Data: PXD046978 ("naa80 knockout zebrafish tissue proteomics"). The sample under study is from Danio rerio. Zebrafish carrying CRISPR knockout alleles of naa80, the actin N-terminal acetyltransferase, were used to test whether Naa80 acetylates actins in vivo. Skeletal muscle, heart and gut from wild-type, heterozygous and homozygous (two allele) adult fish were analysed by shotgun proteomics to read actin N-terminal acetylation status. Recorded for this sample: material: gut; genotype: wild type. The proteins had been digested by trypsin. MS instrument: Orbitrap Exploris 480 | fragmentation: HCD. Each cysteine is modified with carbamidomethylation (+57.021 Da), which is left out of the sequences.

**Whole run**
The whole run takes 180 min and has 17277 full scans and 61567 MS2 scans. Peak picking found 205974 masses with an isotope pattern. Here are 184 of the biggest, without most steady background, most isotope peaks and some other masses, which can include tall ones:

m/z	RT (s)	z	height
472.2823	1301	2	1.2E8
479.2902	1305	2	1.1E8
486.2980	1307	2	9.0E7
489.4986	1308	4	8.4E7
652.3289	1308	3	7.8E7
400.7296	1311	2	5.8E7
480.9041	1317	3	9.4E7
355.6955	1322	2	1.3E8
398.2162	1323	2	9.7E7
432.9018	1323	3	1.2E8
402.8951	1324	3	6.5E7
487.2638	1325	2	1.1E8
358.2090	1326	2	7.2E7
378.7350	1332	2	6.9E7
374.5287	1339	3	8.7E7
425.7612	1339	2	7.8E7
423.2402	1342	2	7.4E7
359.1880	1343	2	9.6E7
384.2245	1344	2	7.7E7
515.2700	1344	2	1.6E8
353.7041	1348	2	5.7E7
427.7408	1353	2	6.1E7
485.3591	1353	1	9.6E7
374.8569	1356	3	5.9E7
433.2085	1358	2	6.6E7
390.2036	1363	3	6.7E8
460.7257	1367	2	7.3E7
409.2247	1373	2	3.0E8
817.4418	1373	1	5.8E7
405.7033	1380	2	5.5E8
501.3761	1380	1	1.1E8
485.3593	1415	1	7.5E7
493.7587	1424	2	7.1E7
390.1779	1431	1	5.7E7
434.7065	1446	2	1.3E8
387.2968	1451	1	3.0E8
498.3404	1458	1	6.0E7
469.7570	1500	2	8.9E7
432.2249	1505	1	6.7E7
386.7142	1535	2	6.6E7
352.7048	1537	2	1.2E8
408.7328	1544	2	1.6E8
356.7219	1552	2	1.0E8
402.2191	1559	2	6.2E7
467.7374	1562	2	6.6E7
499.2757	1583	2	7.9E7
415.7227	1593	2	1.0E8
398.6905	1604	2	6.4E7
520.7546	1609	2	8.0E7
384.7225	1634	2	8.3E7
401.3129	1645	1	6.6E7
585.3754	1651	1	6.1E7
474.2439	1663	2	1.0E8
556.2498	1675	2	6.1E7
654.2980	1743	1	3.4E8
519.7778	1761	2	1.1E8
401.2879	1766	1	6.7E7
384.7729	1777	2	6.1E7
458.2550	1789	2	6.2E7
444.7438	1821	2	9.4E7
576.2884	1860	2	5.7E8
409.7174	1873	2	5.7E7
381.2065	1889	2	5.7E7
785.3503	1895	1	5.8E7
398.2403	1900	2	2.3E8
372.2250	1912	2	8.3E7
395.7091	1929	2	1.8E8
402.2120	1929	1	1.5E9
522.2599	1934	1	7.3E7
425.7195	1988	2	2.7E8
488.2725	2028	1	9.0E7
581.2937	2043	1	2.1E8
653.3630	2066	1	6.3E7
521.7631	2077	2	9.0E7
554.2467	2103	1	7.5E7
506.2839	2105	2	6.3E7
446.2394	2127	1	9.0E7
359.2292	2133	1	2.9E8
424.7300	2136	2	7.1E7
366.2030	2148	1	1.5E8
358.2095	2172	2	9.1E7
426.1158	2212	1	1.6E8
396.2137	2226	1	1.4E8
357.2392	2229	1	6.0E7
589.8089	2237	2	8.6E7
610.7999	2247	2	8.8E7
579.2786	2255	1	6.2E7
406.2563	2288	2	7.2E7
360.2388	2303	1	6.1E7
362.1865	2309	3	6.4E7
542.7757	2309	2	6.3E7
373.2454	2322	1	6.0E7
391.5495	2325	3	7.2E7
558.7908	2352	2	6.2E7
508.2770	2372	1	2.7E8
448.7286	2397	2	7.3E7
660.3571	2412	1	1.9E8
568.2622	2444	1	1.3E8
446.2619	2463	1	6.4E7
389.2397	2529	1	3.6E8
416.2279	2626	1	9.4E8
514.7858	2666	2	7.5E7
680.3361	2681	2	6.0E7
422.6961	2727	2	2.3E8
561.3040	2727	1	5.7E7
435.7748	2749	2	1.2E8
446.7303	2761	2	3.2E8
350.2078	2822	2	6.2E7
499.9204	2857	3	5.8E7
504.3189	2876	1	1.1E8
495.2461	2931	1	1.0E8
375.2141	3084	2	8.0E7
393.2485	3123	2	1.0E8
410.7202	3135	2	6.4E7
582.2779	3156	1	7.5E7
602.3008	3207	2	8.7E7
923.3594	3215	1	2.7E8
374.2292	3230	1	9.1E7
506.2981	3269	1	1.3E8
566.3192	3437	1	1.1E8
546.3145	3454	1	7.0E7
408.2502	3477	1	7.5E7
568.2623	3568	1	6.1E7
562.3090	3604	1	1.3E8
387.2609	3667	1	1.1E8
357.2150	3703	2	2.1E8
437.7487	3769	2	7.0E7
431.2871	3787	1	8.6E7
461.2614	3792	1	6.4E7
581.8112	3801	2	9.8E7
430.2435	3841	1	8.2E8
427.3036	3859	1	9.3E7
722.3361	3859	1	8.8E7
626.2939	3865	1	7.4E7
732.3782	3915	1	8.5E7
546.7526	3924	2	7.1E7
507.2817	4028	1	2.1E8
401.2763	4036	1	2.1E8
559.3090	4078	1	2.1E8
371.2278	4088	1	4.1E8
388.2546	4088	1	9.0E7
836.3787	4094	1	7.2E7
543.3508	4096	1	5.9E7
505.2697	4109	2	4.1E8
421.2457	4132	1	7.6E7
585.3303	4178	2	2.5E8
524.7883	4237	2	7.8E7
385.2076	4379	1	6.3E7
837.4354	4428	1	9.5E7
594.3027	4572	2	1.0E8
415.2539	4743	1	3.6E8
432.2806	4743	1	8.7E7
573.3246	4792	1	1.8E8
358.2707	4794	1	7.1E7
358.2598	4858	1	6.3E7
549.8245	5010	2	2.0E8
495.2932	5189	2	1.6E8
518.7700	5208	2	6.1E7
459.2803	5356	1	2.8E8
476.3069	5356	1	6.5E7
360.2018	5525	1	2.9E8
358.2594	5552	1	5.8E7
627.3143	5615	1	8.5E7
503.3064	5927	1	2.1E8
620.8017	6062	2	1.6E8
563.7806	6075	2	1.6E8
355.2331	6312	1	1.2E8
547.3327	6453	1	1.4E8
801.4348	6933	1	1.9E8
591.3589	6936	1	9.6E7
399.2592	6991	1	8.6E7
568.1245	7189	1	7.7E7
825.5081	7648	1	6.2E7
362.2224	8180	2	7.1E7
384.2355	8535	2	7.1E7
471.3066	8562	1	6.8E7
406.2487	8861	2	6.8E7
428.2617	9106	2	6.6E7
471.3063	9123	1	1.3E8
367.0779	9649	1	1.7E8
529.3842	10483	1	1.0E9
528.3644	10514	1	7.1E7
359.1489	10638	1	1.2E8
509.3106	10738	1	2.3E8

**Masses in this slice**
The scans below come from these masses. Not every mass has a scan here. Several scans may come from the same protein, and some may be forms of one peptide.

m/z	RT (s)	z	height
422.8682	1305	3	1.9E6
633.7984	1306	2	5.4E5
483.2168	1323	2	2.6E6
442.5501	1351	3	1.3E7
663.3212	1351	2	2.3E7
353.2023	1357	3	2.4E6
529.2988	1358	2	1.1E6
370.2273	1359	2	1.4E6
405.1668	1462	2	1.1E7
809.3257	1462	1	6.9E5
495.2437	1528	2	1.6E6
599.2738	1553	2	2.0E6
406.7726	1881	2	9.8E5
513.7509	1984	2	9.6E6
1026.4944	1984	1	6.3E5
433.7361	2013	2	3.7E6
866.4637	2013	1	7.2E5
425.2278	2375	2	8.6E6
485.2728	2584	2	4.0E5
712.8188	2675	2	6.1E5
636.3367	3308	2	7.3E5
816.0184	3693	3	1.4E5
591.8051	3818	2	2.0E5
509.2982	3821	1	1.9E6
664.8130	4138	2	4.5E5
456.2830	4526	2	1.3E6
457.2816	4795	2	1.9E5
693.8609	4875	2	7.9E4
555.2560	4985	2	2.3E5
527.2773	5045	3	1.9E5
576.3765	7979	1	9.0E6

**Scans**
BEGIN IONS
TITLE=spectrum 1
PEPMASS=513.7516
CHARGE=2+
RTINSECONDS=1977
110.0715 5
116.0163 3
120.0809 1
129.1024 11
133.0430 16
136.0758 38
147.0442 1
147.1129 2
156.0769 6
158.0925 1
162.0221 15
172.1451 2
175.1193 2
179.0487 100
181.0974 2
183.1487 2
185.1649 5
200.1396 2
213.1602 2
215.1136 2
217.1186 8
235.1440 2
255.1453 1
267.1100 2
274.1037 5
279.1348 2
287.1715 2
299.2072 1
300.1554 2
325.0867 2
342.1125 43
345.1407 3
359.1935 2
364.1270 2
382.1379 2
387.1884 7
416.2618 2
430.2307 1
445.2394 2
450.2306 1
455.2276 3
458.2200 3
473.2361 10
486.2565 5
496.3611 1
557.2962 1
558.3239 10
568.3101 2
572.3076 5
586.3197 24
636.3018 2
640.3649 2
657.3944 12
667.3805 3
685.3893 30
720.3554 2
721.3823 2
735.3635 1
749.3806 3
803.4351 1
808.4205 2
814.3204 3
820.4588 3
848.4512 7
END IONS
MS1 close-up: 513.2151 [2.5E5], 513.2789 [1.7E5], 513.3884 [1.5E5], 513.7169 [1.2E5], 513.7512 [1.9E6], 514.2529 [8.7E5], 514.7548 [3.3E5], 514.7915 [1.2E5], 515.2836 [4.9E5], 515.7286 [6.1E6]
Interpretation: KASGEIVYC
Probability correct: 99%
Fragment annotation: 179.0487 (y1) | 342.1125 (y2) | 200.1396 (b2) | 287.1715 (b3) | 473.2361 (b5) | 586.3197 (b6) | 685.3893 (b7) | 848.4512 (b8) | 455.2276 (b5-H2O) | 568.3101 (b6-H2O) | 667.3805 (b7-H2O) | 172.1451 (a2) | 445.2394 (a5) | 558.3239 (a6) | 657.3944 (a7) | 820.4588 (a8) | 185.1649 (internal-IV-CO) | 213.1602 (internal-IV) | 274.1037 (internal-SGE) | 300.1554 (internal-GEI) | 345.1407 (internal-ASGE) | 387.1884 (internal-SGEI) | 133.0430 (immonium C(cam)) | 136.0758 (immonium Y)

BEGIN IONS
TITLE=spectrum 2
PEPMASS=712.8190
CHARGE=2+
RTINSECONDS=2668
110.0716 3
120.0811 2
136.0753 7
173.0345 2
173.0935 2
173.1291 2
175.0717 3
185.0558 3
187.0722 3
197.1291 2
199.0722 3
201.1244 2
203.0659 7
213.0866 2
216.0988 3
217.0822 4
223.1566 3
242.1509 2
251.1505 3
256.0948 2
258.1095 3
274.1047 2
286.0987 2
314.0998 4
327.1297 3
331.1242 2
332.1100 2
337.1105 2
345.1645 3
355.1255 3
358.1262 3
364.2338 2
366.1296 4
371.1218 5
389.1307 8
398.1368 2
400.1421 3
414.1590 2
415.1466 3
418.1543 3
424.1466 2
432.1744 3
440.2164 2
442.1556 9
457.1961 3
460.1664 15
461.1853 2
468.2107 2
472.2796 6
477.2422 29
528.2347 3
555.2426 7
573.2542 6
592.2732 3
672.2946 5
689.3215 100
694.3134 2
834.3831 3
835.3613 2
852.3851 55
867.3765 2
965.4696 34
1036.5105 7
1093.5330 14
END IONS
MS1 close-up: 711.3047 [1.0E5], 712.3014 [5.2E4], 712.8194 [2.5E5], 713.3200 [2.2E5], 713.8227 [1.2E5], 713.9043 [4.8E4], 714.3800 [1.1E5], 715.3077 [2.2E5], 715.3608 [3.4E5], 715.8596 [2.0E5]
Interpretation: DSEGALYPDGTSGR
Probability correct: 99%
Fragment annotation: 477.2422 (y5) | 592.2732 (y6) | 689.3215 (y7) | 345.1645 (y7++) | 852.3851 (y8) | 965.4696 (y9) | 1036.5105 (y10) | 1093.5330 (y11) | 203.0659 (b2) | 332.1100 (b3) | 389.1307 (b4) | 460.1664 (b5) | 573.2542 (b6) | 672.2946 (y7-NH3) | 834.3831 (y8-H2O) | 835.3613 (y8-NH3) | 185.0558 (b2-H2O) | 314.0998 (b3-H2O) | 371.1218 (b4-H2O) | 442.1556 (b5-H2O) | 555.2426 (b6-H2O) | 175.0717 (a2) | 432.1744 (a5) | 187.0722 (internal-EG) | 199.0722 (internal-SE-H2O) | 213.0866 (internal-PD) | 217.0822 (internal-SE) | 242.1509 (internal-GAL) | 256.0948 (internal-SEG-H2O) | 258.1095 (internal-EGA) | 274.1047 (internal-SEG) | 136.0753 (immonium Y)

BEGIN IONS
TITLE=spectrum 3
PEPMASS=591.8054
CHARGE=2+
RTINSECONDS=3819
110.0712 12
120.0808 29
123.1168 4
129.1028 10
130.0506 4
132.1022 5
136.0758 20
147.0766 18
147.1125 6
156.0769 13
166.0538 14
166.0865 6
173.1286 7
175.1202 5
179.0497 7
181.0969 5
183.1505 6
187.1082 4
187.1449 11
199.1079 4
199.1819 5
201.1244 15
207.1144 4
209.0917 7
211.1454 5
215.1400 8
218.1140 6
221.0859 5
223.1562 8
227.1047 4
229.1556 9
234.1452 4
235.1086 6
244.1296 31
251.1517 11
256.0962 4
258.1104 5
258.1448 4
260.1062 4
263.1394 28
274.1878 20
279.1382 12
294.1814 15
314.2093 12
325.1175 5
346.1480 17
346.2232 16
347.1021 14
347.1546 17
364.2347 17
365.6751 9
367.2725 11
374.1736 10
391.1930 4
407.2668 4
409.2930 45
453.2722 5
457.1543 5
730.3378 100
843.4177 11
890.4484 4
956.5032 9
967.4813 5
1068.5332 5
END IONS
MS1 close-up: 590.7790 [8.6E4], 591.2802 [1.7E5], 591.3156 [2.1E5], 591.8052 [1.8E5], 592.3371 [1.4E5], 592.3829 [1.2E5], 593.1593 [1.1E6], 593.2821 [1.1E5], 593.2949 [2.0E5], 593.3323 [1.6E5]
Interpretation: EPLLPEDDVR
Probability correct: 99%
Fragment annotation: 175.1202 (y1) | 274.1878 (y2) | 730.3378 (y6) | 365.6751 (y6++) | 843.4177 (y7) | 956.5032 (y8) | 227.1047 (b2) | 453.2722 (b4) | 209.0917 (b2-H2O) | 199.1079 (a2) | 457.1543 (internal-PEDD)

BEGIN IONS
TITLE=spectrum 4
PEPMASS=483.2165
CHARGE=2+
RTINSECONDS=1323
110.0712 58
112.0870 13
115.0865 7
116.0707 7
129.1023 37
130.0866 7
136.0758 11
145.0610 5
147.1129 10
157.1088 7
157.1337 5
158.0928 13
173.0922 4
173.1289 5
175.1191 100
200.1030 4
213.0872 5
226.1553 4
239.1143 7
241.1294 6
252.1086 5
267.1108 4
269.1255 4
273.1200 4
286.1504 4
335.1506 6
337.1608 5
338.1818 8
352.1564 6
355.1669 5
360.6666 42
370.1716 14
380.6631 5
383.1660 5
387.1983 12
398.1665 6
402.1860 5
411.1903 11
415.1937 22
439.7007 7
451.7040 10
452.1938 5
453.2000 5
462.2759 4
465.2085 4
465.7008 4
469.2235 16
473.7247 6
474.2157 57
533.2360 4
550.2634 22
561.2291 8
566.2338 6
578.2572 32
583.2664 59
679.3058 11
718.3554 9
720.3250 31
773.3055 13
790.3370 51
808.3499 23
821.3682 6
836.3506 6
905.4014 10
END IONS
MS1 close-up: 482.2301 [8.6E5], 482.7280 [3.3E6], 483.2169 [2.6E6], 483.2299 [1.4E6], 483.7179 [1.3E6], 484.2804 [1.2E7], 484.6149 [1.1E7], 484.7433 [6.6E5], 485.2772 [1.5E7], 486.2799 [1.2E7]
Interpretation: SGTHNMYR
Probability correct: 99%
Fragment annotation: 175.1191 (y1) | 338.1818 (y2) | 469.2235 (y3) | 583.2664 (y4) | 720.3250 (y5) | 360.6666 (y5++) | 821.3682 (y6) | 411.1903 (y6++) | 439.7007 (y7++) | 145.0610 (b2) | 383.1660 (b4) | 157.1088 (y1-H2O) | 158.0928 (y1-NH3) | 452.1938 (y3-NH3) | 566.2338 (y4-NH3) | 352.1564 (y5-NH3++) | 402.1860 (y6-H2O++) | 773.3055 (b7-H2O) | 474.2157 (precursor-H2O++) | 239.1143 (internal-TH) | 252.1086 (internal-HN) | 110.0712 (immonium H) | 112.0870 (immonium R-NH3) | 136.0758 (immonium Y)

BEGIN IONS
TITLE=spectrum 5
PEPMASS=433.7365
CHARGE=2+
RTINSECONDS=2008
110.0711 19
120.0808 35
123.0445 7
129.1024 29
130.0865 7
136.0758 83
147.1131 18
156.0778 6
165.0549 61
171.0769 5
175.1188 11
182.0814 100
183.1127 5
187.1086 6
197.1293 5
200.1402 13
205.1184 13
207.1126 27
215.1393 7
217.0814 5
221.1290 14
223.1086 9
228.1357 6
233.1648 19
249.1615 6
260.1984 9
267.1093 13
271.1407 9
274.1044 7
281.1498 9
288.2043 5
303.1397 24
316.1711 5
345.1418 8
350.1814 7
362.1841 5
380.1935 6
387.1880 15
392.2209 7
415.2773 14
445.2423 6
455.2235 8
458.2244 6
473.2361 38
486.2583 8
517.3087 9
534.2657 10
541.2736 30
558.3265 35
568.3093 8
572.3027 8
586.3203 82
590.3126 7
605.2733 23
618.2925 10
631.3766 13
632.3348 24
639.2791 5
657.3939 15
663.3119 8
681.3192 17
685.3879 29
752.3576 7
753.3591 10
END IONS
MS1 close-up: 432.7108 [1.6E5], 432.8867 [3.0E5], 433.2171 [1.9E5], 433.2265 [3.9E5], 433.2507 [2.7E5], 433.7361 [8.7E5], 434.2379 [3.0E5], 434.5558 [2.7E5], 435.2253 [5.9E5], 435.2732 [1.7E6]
Compared with scan 1, the neutral mass is about 160.03 Da lighter. The peaks in common include that scan's b2, b5, b6 and b7. Shifted by that mass: scan 1's y2 to 182.0814 (y1 here).
Interpretation: KASGEIVY
Probability correct: 95%
Fragment annotation: 182.0814 (y1) | 281.1498 (y2) | 200.1402 (b2) | 473.2361 (b5) | 586.3203 (b6) | 685.3879 (b7) | 183.1127 (b2-NH3) | 455.2235 (b5-H2O) | 568.3093 (b6-H2O) | 445.2423 (a5) | 558.3265 (a6) | 657.3939 (a7) | 274.1044 (internal-SGE) | 345.1418 (internal-ASGE) | 387.1880 (internal-SGEI) | 136.0758 (immonium Y)

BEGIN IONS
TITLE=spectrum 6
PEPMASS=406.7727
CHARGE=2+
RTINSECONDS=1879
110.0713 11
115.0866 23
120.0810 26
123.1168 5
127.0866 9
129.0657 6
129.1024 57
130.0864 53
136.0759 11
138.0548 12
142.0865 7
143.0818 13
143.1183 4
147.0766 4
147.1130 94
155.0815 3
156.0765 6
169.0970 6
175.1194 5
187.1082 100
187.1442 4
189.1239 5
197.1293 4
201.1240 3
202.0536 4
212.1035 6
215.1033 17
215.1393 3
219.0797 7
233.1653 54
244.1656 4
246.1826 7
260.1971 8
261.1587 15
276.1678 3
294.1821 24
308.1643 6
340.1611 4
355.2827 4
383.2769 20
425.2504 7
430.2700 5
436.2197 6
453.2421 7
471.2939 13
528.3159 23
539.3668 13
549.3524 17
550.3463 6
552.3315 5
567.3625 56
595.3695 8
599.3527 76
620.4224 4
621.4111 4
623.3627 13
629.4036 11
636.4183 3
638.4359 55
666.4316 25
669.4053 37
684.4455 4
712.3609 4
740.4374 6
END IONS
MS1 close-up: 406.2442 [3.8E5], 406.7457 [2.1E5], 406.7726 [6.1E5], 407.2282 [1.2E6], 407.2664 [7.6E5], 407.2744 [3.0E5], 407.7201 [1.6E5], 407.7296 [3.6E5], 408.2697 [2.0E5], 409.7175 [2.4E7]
Interpretation: RLLPSVK
Probability correct: 75%
Fragment annotation: 147.1130 (y1) | 246.1826 (y2) | 430.2700 (y4) | 383.2769 (b3) | 567.3625 (b5) | 666.4316 (b6) | 129.1024 (y1-H2O) | 130.0864 (y1-NH3) | 549.3524 (b5-H2O) | 355.2827 (a3) | 539.3668 (a5) | 638.4359 (a6)

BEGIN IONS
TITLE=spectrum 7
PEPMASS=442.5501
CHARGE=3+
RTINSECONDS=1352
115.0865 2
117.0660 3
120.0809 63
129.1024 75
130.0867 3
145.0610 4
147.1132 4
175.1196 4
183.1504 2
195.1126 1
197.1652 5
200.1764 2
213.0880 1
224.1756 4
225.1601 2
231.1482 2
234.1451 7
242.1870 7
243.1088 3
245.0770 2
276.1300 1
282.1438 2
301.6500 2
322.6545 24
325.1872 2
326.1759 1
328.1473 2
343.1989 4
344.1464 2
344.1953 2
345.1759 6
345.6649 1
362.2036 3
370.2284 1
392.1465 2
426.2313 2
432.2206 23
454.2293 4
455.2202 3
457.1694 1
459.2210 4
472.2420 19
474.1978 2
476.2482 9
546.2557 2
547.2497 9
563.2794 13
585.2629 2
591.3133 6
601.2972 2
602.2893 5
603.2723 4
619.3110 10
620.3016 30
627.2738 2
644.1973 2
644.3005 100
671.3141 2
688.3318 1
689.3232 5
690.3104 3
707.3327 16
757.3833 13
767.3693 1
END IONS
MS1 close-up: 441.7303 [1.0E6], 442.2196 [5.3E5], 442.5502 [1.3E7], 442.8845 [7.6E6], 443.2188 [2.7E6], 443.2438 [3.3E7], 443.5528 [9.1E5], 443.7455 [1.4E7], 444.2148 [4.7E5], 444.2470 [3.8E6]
Interpretation: KVDEFSGSNQSK
Probability correct: 99%
Fragment annotation: 147.1132 (y1) | 234.1451 (y2) | 362.2036 (y3) | 476.2482 (y4) | 563.2794 (y5) | 282.1438 (y5++) | 620.3016 (y6) | 707.3327 (y7) | 343.1989 (b3) | 472.2420 (b4) | 619.3110 (b5) | 129.1024 (y1-H2O) | 130.0867 (y1-NH3) | 344.1953 (y3-H2O) | 345.1759 (y3-NH3) | 459.2210 (y4-NH3) | 546.2557 (y5-NH3) | 603.2723 (y6-NH3) | 690.3104 (y7-NH3) | 325.1872 (b3-H2O) | 326.1759 (b3-NH3) | 454.2293 (b4-H2O) | 601.2972 (b5-H2O) | 602.2893 (b5-NH3) | 688.3318 (b6-H2O) | 200.1764 (a2) | 591.3133 (a5) | 117.0660 (internal-SG-CO) | 145.0610 (internal-SG) | 243.1088 (internal-NQ) | 245.0770 (internal-DE) | 344.1464 (internal-VDE) | 392.1465 (internal-DEF) | 120.0809 (immonium F)

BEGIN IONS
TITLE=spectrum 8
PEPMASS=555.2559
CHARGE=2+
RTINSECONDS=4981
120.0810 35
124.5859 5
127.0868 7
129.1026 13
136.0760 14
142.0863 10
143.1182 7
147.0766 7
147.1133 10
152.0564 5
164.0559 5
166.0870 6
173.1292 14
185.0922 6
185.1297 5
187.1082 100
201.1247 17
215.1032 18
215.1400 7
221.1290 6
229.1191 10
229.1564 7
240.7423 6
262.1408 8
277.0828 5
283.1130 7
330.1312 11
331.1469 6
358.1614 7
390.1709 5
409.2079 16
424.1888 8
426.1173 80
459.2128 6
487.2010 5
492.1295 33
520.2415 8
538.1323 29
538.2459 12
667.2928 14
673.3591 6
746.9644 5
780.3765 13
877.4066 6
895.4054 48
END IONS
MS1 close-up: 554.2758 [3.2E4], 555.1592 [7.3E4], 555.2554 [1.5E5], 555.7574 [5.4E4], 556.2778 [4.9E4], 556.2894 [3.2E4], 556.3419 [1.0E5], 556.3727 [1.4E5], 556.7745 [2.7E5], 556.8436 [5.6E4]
Interpretation: DVDLEEFDK
Probability correct: 99%
Fragment annotation: 147.1133 (y1) | 262.1408 (y2) | 409.2079 (y3) | 538.2459 (y4) | 667.2928 (y5) | 780.3765 (y6) | 895.4054 (y7) | 215.1032 (b2) | 330.1312 (b3) | 129.1026 (y1-H2O) | 520.2415 (y4-H2O) | 877.4066 (y7-H2O) | 187.1082 (a2) | 201.1247 (internal-DL-CO) | 229.1191 (internal-DL) | 358.1614 (internal-DLE) | 487.2010 (internal-DLEE) | 120.0810 (immonium F)

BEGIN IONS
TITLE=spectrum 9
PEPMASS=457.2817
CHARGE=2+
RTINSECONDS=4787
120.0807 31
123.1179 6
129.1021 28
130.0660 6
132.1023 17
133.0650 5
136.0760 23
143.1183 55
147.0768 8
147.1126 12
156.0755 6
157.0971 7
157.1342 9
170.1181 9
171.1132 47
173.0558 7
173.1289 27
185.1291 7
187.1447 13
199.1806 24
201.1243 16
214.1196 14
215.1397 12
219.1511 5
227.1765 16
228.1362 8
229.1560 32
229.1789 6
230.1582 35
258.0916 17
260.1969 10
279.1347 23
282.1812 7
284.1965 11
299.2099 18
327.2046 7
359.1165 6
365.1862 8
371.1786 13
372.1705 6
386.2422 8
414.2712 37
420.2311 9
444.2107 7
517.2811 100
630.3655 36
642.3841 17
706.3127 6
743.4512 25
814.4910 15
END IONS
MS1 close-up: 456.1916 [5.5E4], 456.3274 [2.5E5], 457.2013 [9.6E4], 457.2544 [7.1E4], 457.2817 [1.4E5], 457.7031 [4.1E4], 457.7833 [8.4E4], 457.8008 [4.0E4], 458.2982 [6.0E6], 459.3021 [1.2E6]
Interpretation: VAILPCLK
Probability correct: 99%
Fragment annotation: 147.1126 (y1) | 260.1969 (y2) | 420.2311 (y3) | 517.2811 (y4) | 630.3655 (y5) | 743.4512 (y6) | 814.4910 (y7) | 171.1132 (b2) | 284.1965 (b3) | 129.1021 (y1-H2O) | 143.1183 (a2) | 371.1786 (internal-LPC)

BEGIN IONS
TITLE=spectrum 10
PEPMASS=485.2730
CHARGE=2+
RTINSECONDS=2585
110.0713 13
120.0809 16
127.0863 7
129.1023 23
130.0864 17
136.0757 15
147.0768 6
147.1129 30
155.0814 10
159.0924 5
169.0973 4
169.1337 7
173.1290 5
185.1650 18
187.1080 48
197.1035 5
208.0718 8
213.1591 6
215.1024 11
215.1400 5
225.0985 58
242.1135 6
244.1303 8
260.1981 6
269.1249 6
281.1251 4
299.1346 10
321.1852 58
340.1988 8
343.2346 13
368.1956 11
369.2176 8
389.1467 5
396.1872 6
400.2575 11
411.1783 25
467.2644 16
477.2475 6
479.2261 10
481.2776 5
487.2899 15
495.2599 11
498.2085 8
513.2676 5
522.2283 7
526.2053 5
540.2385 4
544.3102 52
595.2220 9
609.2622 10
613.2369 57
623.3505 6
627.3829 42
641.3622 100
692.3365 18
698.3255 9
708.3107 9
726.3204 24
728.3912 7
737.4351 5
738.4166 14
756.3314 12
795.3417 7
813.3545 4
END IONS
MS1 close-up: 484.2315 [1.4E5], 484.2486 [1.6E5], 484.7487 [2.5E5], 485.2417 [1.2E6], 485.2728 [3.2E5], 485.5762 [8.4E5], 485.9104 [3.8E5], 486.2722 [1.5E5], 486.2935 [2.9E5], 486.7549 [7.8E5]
Interpretation: DVQPGNVLK
Probability correct: 98%
Fragment annotation: 147.1129 (y1) | 260.1981 (y2) | 627.3829 (y6) | 215.1024 (b2) | 129.1023 (y1-H2O) | 130.0864 (y1-NH3) | 738.4166 (y7-NH3) | 479.2261 (b5-H2O) | 692.3365 (b7-H2O) | 187.1080 (a2) | 269.1249 (internal-PGN) | 368.1956 (internal-PGNV) | 481.2776 (internal-PGNVL)

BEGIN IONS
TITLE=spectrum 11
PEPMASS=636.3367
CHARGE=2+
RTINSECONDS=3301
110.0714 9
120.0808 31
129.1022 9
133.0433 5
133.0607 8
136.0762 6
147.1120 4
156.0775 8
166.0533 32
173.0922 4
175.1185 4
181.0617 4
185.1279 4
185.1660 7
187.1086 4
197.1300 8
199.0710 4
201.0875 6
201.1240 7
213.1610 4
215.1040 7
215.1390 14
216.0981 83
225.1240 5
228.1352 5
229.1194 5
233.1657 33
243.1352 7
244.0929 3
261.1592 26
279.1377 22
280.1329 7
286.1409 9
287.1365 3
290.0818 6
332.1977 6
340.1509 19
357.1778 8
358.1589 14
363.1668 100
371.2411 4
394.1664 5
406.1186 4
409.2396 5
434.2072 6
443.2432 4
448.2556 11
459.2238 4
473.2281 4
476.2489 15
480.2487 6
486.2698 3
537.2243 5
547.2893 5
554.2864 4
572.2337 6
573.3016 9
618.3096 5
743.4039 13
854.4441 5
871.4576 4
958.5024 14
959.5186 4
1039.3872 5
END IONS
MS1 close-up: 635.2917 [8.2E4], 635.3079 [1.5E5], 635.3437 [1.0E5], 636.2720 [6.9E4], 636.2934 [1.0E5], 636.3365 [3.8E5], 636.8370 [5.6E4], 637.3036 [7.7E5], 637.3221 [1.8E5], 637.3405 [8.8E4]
Interpretation: EALSQGISDVPR
Probability correct: 90%
Fragment annotation: 175.1185 (y1) | 371.2411 (y3) | 486.2698 (y4) | 573.3016 (y5) | 743.4039 (y7) | 871.4576 (y8) | 958.5024 (y9) | 201.0875 (b2) | 854.4441 (y8-NH3) | 173.0922 (a2)

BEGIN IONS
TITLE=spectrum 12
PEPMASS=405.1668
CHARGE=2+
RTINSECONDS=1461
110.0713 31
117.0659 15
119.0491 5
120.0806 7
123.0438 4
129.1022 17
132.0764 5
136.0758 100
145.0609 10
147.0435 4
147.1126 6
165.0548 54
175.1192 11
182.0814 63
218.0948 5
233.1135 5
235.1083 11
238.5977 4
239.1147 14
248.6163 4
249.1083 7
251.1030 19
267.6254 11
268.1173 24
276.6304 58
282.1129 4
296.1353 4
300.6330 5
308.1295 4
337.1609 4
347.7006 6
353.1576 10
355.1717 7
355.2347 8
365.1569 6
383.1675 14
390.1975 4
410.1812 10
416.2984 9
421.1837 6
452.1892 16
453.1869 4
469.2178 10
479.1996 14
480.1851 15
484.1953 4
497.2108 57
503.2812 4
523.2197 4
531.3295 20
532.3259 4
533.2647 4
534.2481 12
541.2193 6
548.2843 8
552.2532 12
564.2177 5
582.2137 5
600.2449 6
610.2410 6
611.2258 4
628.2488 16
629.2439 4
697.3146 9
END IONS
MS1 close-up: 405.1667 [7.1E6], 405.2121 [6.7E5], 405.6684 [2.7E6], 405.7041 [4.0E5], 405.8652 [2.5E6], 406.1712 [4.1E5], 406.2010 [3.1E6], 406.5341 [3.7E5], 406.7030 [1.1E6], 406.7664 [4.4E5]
Relative to scan 4, this peptide measures about 156.10 Da lighter. Shared peaks include that scan's b2 and b4. Moved by the same mass: scan 4's y2 to 182.0814 (y1 here).
Interpretation: SGTHNMY
Probability correct: 95%
Fragment annotation: 182.0814 (y1) | 145.0609 (b2) | 383.1675 (b4) | 497.2108 (b5) | 249.1083 (b5++) | 628.2488 (b6) | 365.1569 (b4-H2O) | 479.1996 (b5-H2O) | 480.1851 (b5-NH3) | 610.2410 (b6-H2O) | 611.2258 (b6-NH3) | 117.0659 (a2) | 355.1717 (a4) | 469.2178 (a5) | 239.1147 (internal-TH) | 296.1353 (internal-GTH) | 353.1576 (internal-THN) | 410.1812 (internal-GTHN) | 484.1953 (internal-THNM) | 110.0713 (immonium H) | 136.0758 (immonium Y)

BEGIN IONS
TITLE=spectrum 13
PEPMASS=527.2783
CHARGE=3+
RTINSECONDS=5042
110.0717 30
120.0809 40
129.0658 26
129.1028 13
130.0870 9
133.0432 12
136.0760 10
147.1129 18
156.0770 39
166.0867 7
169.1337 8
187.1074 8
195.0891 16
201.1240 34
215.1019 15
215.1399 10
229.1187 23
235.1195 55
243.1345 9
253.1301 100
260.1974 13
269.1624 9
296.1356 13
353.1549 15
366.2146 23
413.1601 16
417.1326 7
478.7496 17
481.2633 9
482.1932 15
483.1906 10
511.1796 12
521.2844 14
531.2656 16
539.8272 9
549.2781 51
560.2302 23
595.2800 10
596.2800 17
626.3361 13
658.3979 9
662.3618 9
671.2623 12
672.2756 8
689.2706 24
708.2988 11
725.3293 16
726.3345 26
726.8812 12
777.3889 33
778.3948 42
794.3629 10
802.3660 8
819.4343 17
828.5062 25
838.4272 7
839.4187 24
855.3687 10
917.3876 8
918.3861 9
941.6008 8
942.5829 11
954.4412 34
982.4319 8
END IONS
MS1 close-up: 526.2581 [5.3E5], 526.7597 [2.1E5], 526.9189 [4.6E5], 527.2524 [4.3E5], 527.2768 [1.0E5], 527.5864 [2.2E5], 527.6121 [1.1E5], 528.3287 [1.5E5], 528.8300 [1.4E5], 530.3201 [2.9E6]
Interpretation: GADEEHLGIMGPIIK
Probability correct: 90%
Fragment annotation: 147.1129 (y1) | 260.1974 (y2) | 658.3979 (y6) | 828.5062 (y8) | 539.8272 (y10++) | 129.0658 (b2) | 129.1028 (y1-H2O) | 130.0870 (y1-NH3) | 110.0717 (immonium H)

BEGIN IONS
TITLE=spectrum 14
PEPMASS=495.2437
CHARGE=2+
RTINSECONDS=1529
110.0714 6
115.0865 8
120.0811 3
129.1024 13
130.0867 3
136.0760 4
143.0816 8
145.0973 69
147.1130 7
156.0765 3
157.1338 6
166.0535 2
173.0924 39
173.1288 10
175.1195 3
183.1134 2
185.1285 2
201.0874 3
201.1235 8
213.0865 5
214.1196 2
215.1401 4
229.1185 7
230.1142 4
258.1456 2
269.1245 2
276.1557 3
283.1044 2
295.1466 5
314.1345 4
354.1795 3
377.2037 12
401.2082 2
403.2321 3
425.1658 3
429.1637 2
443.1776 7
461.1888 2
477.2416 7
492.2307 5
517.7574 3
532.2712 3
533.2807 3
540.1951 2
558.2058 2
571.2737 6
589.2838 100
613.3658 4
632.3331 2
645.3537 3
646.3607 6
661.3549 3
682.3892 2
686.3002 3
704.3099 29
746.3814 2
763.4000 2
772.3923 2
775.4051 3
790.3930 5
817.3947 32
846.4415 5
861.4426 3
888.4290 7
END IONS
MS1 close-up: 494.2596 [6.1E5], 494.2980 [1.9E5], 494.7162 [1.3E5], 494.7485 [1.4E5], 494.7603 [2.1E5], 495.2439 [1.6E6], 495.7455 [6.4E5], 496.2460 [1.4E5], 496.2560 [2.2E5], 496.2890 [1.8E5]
Interpretation: TAIDPDTEK
Probability correct: 99%
Fragment annotation: 147.1130 (y1) | 276.1557 (y2) | 377.2037 (y3) | 492.2307 (y4) | 589.2838 (y5) | 295.1466 (y5++) | 704.3099 (y6) | 817.3947 (y7) | 888.4290 (y8) | 173.0924 (b2) | 401.2082 (b4) | 129.1024 (y1-H2O) | 130.0867 (y1-NH3) | 258.1456 (y2-H2O) | 571.2737 (y5-H2O) | 686.3002 (y6-H2O) | 145.0973 (a2) | 157.1338 (internal-AI-CO) | 185.1285 (internal-AI) | 201.1235 (internal-ID-CO) | 213.0865 (internal-DP) | 229.1185 (internal-ID) | 314.1345 (internal-PDT) | 429.1637 (internal-DPDT) | 443.1776 (internal-PDTE)

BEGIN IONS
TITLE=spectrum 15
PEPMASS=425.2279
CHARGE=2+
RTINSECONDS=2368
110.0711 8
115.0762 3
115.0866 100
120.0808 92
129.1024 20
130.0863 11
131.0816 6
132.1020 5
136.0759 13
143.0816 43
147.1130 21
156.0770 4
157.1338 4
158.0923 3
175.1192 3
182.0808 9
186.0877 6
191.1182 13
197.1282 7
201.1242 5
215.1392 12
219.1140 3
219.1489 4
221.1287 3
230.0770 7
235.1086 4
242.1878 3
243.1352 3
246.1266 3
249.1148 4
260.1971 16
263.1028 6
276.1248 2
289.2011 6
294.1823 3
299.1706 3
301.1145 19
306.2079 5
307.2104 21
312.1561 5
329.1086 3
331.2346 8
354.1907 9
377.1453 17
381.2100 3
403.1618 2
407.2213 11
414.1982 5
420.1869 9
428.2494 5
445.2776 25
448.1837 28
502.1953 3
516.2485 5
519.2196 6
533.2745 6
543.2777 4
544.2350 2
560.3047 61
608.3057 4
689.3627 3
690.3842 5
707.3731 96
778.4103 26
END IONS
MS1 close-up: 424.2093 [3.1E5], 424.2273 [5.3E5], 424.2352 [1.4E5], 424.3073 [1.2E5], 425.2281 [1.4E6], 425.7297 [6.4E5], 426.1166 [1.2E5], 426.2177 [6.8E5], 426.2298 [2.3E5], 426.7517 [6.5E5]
Interpretation: AAFDNALK
Probability correct: 99%
Fragment annotation: 147.1130 (y1) | 260.1971 (y2) | 331.2346 (y3) | 445.2776 (y4) | 560.3047 (y5) | 707.3731 (y6) | 354.1907 (y6++) | 778.4103 (y7) | 143.0816 (b2) | 519.2196 (b5) | 129.1024 (y1-H2O) | 130.0863 (y1-NH3) | 242.1878 (y2-H2O) | 428.2494 (y4-NH3) | 543.2777 (y5-NH3) | 689.3627 (y6-H2O) | 502.1953 (b5-NH3) | 115.0866 (a2) | 158.0923 (internal-NA-CO) | 186.0877 (internal-NA) | 191.1182 (internal-AF-CO) | 219.1140 (internal-AF) | 230.0770 (internal-DN) | 235.1086 (internal-FD-CO) | 263.1028 (internal-FD) | 299.1706 (internal-NAL) | 301.1145 (internal-DNA) | 377.1453 (internal-FDN) | 414.1982 (internal-DNAL) | 448.1837 (internal-AFDN) | 120.0808 (immonium F)

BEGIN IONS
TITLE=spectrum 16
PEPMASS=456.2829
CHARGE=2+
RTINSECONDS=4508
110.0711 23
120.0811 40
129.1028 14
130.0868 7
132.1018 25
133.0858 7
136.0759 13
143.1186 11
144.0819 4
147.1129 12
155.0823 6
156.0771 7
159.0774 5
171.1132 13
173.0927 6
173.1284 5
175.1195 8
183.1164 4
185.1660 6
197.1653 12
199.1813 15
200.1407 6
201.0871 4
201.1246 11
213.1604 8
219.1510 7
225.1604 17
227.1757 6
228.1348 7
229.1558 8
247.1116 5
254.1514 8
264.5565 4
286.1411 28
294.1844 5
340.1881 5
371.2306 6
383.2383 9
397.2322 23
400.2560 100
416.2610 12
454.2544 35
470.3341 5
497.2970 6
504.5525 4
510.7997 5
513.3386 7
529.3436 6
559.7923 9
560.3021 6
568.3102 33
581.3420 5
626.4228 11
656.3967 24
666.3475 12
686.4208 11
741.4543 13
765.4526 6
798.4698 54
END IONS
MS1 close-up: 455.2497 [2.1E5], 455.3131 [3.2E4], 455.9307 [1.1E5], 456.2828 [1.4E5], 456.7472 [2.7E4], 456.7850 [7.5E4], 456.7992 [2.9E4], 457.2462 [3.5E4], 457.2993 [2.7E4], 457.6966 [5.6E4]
Interpretation: IGDLIPGVK
Probability correct: 99%
Fragment annotation: 147.1129 (y1) | 400.2560 (y4) | 513.3386 (y5) | 626.4228 (y6) | 741.4543 (y7) | 371.2306 (y7++) | 798.4698 (y8) | 171.1132 (b2) | 286.1411 (b3) | 765.4526 (b8) | 129.1028 (y1-H2O) | 130.0868 (y1-NH3) | 229.1558 (y2-NH3) | 143.1186 (a2) | 254.1514 (internal-PGV)

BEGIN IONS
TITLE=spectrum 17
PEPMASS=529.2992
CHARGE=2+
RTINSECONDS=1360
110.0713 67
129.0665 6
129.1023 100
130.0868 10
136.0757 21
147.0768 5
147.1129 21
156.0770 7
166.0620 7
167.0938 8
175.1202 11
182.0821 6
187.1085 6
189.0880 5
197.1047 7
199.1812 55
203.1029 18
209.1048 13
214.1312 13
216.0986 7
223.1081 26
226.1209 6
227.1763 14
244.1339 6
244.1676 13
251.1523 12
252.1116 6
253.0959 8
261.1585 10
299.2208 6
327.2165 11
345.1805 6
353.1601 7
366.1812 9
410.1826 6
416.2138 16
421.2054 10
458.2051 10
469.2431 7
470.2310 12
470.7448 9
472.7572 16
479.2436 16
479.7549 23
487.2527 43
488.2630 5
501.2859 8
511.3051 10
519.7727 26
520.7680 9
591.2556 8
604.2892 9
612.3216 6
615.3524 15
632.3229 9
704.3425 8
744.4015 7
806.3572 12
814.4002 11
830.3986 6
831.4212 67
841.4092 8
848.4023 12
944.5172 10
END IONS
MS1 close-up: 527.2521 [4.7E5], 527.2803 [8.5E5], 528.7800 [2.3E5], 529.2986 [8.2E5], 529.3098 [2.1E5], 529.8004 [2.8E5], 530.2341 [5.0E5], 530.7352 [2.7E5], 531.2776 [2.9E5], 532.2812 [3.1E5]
Interpretation: LLSEKPENK
Probability correct: 99%
Fragment annotation: 147.1129 (y1) | 261.1585 (y2) | 487.2527 (y4) | 244.1339 (y4++) | 615.3524 (y5) | 744.4015 (y6) | 831.4212 (y7) | 416.2138 (y7++) | 944.5172 (y8) | 472.7572 (y8++) | 227.1763 (b2) | 129.1023 (y1-H2O) | 130.0868 (y1-NH3) | 469.2431 (y4-H2O) | 470.2310 (y4-NH3) | 814.4002 (y7-NH3) | 199.1812 (a2) | 345.1805 (internal-SEK)

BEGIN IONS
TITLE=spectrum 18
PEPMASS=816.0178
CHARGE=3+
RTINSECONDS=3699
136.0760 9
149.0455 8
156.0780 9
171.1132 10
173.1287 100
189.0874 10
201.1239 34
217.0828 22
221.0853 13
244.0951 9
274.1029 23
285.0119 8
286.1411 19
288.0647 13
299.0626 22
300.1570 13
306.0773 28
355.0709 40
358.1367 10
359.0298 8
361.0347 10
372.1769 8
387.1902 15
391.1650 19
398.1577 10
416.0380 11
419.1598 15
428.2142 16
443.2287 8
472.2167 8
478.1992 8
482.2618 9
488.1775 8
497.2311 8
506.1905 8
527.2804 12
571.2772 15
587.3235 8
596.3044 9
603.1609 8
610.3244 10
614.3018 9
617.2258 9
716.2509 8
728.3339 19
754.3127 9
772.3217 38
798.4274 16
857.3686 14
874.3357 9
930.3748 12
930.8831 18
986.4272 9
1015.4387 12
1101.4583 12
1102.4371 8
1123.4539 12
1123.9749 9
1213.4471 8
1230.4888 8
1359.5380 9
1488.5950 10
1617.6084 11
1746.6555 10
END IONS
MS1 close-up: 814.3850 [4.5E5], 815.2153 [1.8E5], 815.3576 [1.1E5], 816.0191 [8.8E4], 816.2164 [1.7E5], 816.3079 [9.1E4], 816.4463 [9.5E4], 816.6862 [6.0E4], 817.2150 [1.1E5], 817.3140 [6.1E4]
Interpretation: SISEGIIEEEEEDEEGGESNHK
Probability correct: 99%
Fragment annotation: 728.3339 (y7) | 857.3686 (y8) | 986.4272 (y9) | 1101.4583 (y10) | 1230.4888 (y11) | 1359.5380 (y12) | 1488.5950 (y13) | 1617.6084 (y14) | 1746.6555 (y15) | 930.3748 (y16++) | 1015.4387 (y18++) | 1123.4539 (y20++) | 201.1239 (b2) | 1213.4471 (y11-NH3) | 173.1287 (a2) | 244.0951 (internal-EGG) | 274.1029 (internal-SEG) | 300.1570 (internal-EGI) | 372.1769 (internal-IEE) | 387.1902 (internal-ISEG) | 930.8831 (y16++ 13C)

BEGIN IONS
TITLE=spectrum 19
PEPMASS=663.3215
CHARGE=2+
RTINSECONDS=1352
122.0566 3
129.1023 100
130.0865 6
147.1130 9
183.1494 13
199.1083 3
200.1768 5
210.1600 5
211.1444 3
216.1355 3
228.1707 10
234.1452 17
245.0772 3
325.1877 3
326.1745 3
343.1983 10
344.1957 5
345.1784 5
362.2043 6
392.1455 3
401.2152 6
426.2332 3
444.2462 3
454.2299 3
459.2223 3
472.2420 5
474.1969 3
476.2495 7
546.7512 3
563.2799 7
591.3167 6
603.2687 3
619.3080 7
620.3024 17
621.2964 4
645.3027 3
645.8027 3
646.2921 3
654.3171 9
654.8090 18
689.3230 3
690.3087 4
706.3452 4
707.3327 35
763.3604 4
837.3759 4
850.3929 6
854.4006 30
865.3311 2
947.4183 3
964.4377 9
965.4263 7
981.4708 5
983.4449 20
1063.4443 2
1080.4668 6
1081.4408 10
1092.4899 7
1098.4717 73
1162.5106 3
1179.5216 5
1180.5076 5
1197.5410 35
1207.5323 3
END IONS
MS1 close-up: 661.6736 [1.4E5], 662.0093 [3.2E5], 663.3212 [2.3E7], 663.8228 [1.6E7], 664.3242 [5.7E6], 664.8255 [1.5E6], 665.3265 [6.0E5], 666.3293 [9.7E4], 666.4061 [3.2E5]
Same neutral mass as scan 7, at another charge and at about the same time. Shared peaks include scan 7's b5, y1, y2, y3, y4, y5, y6 and y7.
Interpretation: KVDEFSGSNQSK
Probability correct: 99%
Fragment annotation: 147.1130 (y1) | 234.1452 (y2) | 362.2043 (y3) | 476.2495 (y4) | 563.2799 (y5) | 620.3024 (y6) | 707.3327 (y7) | 854.4006 (y8) | 983.4449 (y9) | 1098.4717 (y10) | 1197.5410 (y11) | 228.1707 (b2) | 343.1983 (b3) | 472.2420 (b4) | 619.3080 (b5) | 706.3452 (b6) | 763.3604 (b7) | 850.3929 (b8) | 964.4377 (b9) | 1092.4899 (b10) | 546.7512 (b10++) | 1179.5216 (b11) | 129.1023 (y1-H2O) | 130.0865 (y1-NH3) | 216.1355 (y2-H2O) | 344.1957 (y3-H2O) | 345.1784 (y3-NH3) | 459.2223 (y4-NH3) | 603.2687 (y6-NH3) | 690.3087 (y7-NH3) | 837.3759 (y8-NH3) | 965.4263 (y9-H2O) | 1080.4668 (y10-H2O) | 1081.4408 (y10-NH3) | 1180.5076 (y11-NH3) | 210.1600 (b2-H2O) | 211.1444 (b2-NH3) | 325.1877 (b3-H2O) | 326.1745 (b3-NH3) | 454.2299 (b4-H2O) | 947.4183 (b9-NH3) | 1162.5106 (b11-NH3) | 200.1768 (a2) | 444.2462 (a4) | 591.3167 (a5) | 654.3171 (precursor-H2O++) | 654.8090 (precursor-NH3++) | 245.0772 (internal-DE) | 392.1455 (internal-DEF)

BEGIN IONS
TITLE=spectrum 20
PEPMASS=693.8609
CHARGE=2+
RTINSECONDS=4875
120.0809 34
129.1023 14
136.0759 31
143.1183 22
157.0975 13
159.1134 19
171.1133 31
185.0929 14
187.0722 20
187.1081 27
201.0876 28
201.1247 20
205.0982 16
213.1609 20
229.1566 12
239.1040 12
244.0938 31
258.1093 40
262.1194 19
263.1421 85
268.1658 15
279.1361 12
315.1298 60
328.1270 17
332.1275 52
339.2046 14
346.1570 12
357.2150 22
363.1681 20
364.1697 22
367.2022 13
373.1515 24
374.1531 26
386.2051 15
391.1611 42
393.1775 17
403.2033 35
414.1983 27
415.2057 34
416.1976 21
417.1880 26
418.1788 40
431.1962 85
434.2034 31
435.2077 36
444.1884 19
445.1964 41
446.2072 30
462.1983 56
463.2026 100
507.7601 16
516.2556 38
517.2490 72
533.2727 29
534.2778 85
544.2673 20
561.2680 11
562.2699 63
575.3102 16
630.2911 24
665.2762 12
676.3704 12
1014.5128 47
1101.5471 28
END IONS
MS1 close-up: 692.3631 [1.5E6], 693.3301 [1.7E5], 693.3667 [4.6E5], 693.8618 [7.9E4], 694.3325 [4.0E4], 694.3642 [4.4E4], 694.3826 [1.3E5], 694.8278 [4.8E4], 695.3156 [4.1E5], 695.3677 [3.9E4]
Interpretation: VSVSPDNILDAEK
Probability correct: 75%
Fragment annotation: 575.3102 (y5) | 1014.5128 (y9) | 507.7601 (y9++) | 1101.5471 (y10) | 187.1081 (b2) | 129.1023 (y1-H2O) | 445.1964 (y4-NH3) | 268.1658 (b3-H2O) | 159.1134 (a2)

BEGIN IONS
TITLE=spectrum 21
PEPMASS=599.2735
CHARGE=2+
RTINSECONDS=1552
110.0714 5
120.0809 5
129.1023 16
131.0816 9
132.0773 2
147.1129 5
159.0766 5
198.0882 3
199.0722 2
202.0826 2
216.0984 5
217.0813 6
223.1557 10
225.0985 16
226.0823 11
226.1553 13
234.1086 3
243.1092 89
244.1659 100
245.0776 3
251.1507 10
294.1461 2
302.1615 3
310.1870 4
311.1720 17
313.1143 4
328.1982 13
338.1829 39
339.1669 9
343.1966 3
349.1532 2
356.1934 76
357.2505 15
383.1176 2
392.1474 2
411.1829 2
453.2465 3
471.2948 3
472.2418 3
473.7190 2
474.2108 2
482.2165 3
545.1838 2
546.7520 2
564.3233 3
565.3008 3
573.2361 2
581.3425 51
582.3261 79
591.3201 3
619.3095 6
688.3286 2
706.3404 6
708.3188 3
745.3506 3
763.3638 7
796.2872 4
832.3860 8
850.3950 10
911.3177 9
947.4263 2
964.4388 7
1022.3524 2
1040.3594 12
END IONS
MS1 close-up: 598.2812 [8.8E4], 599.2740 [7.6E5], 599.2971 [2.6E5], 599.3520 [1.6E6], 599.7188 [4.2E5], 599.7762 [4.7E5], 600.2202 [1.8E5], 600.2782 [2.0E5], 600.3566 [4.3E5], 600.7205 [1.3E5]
Compared with scan 19, this peptide measures about 128.10 Da lighter. The peaks in common include scan 19's b3, b4, b5, b6, b7, b8, b9 and b10++. Shifted by that mass: that scan's y3 to 234.1086 (y2 here).
Interpretation: KVDEFSGSNQS
Probability correct: 90%
Fragment annotation: 234.1086 (y2) | 343.1966 (b3) | 472.2418 (b4) | 619.3095 (b5) | 706.3404 (b6) | 763.3638 (b7) | 850.3950 (b8) | 964.4388 (b9) | 546.7520 (b10++) | 216.0984 (y2-H2O) | 217.0813 (y2-NH3) | 688.3286 (b6-H2O) | 745.3506 (b7-H2O) | 832.3860 (b8-H2O) | 473.7190 (b9-H2O++) | 474.2108 (b9-NH3++) | 120.0809 (immonium F)

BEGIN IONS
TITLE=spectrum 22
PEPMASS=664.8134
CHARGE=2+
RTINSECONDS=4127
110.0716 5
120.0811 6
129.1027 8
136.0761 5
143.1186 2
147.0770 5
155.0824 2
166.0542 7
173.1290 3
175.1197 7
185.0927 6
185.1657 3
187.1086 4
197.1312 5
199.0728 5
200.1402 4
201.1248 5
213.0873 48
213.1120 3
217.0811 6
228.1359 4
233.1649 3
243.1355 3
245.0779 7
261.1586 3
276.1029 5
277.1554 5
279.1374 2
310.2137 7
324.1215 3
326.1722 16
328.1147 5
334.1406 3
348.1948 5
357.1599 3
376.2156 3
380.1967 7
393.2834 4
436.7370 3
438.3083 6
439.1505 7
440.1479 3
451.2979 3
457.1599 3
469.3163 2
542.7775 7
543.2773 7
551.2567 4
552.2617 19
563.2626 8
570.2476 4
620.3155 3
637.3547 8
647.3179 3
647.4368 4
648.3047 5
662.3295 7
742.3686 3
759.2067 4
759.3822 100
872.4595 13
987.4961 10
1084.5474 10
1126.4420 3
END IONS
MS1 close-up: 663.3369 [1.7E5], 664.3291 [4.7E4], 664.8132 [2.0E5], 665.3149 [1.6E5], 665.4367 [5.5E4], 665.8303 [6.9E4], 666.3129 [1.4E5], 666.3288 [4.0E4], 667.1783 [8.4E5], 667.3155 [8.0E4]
Interpretation: EDPDLPVCVER
Probability correct: 99%
Fragment annotation: 175.1197 (y1) | 563.2626 (y4) | 662.3295 (y5) | 759.3822 (y6) | 380.1967 (y6++) | 872.4595 (y7) | 436.7370 (y7++) | 987.4961 (y8) | 1084.5474 (y9) | 542.7775 (y9++) | 245.0779 (b2) | 457.1599 (b4) | 570.2476 (b5) | 742.3686 (y6-NH3) | 324.1215 (b3-H2O) | 439.1505 (b4-H2O) | 217.0811 (a2) | 185.0927 (internal-DP-CO) | 197.1312 (internal-PV) | 213.0873 (internal-DP) | 310.2137 (internal-LPV) | 326.1722 (internal-PDL) | 328.1147 (internal-DPD) | 357.1599 (internal-PVC) | 543.2773 (y9++ 13C)

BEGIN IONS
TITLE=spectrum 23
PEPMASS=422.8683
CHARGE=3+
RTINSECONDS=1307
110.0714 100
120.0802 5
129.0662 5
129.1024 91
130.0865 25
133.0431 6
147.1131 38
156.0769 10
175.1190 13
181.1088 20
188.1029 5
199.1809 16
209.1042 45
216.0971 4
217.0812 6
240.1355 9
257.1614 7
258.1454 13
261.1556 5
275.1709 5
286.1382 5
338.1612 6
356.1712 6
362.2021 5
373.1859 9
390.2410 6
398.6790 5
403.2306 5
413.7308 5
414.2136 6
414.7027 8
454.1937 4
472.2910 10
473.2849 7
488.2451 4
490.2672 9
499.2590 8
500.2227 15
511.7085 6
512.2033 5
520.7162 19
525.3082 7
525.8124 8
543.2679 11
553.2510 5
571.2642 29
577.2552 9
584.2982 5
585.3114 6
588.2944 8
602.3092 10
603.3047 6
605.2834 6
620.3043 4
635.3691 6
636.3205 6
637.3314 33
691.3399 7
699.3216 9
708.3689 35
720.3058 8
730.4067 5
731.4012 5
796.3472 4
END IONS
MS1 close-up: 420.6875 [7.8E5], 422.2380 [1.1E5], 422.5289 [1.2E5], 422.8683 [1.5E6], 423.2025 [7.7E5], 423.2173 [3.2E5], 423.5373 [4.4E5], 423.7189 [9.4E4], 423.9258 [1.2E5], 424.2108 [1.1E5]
Interpretation: IIDECHHTNK
Probability correct: 99%
Fragment annotation: 147.1131 (y1) | 261.1556 (y2) | 362.2021 (y3) | 499.2590 (y4) | 636.3205 (y5) | 796.3472 (y6) | 398.6790 (y6++) | 520.7162 (y8++) | 577.2552 (y9++) | 129.1024 (y1-H2O) | 130.0865 (y1-NH3) | 454.1937 (y7-H2O++) | 511.7085 (y8-H2O++) | 512.2033 (y8-NH3++) | 199.1809 (a2) | 110.0714 (immonium H) | 133.0431 (immonium C(cam))

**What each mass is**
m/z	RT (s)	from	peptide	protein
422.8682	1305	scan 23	IIDECHHTNK	dhx58
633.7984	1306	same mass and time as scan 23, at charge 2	IIDECHHTNK	dhx58
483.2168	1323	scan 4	SGTHNMYR	rpl18a
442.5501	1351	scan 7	KVDEFSGSNQSK	txnb
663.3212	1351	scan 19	KVDEFSGSNQSK	txnb
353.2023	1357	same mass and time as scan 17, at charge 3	LLSEKPENK	txnb
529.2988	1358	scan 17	LLSEKPENK	txnb
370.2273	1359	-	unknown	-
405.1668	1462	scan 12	SGTHNMY	rpl18a
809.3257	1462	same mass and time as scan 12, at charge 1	SGTHNMY	rpl18a
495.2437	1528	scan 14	TAIDPDTEK	cdh1
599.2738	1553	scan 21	KVDEFSGSNQS	txnb
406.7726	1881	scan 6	RLLPSVK (uncertain)	rpl18a, if the peptide is right
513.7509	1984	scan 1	KASGEIVYC	rpl18a
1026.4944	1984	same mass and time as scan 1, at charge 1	KASGEIVYC	rpl18a
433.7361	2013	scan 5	KASGEIVY	rpl18a
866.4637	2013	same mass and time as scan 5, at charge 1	KASGEIVY	rpl18a
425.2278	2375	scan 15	AAFDNALK	txnb
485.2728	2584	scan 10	DVQPGNVLK	hephl1a
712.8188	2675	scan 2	DSEGALYPDGTSGR	hephl1a
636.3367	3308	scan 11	EALSQGISDVPR	abcc2
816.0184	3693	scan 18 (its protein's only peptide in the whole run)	SISEGIIEEEEEDEEGGESNHK	ppme1 (rests on one peptide)
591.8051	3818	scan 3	EPLLPEDDVR	cdh1
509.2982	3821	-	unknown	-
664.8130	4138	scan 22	EDPDLPVCVER	abcc2
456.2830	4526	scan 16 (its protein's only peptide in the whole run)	IGDLIPGVK	slc16a2 (rests on one peptide)
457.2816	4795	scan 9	VAILPCLK	dhx58
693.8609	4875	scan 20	VSVSPDNILDAEK (uncertain)	abcc2, if the peptide is right
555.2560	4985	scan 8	DVDLEEFDK	hephl1a
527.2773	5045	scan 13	GADEEHLGIMGPIIK	hephl1a
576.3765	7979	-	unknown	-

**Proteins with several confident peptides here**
- Scans 1, 4, 5 and 12: 4 peptides of Large ribosomal subunit protein eL20 (rpl18a, Q7ZWJ4). These scans cover residues 56-64 and 88-95 of its 176 residues. Scan 6 may belong here too.
- Scans 2, 8, 10 and 13: 4 peptides of ferroxidase (hephl1a, X1WD76). These scans cover residues 132-145, 796-810, 845-853 and 939-947 of its 1094 residues.
- Scans 3 and 14: 2 peptides of Cadherin-1 (cdh1, Q90Z37). These scans cover residues 496-504 and 723-732 of its 864 residues.
- Scans 7, 15, 17, 19 and 21: 4 peptides of Thioredoxin (txnb, Q6DGI6). These scans cover residues 9-16, 44-52 and 87-98 of its 107 residues.
- Scans 9 and 23: 2 peptides of ATP-dependent RNA helicase DHX58 isoform X1 (dhx58, A0AC58I9S3). These scans cover residues 132-141 and 627-634 of its 703 residues.
- Scans 11 and 22: 2 peptides of Canalicular multispecific organic anion transporter 1 (abcc2, F1DB26). These scans cover residues 22-32 and 162-173 of its 1567 residues. Scan 20 may belong here too.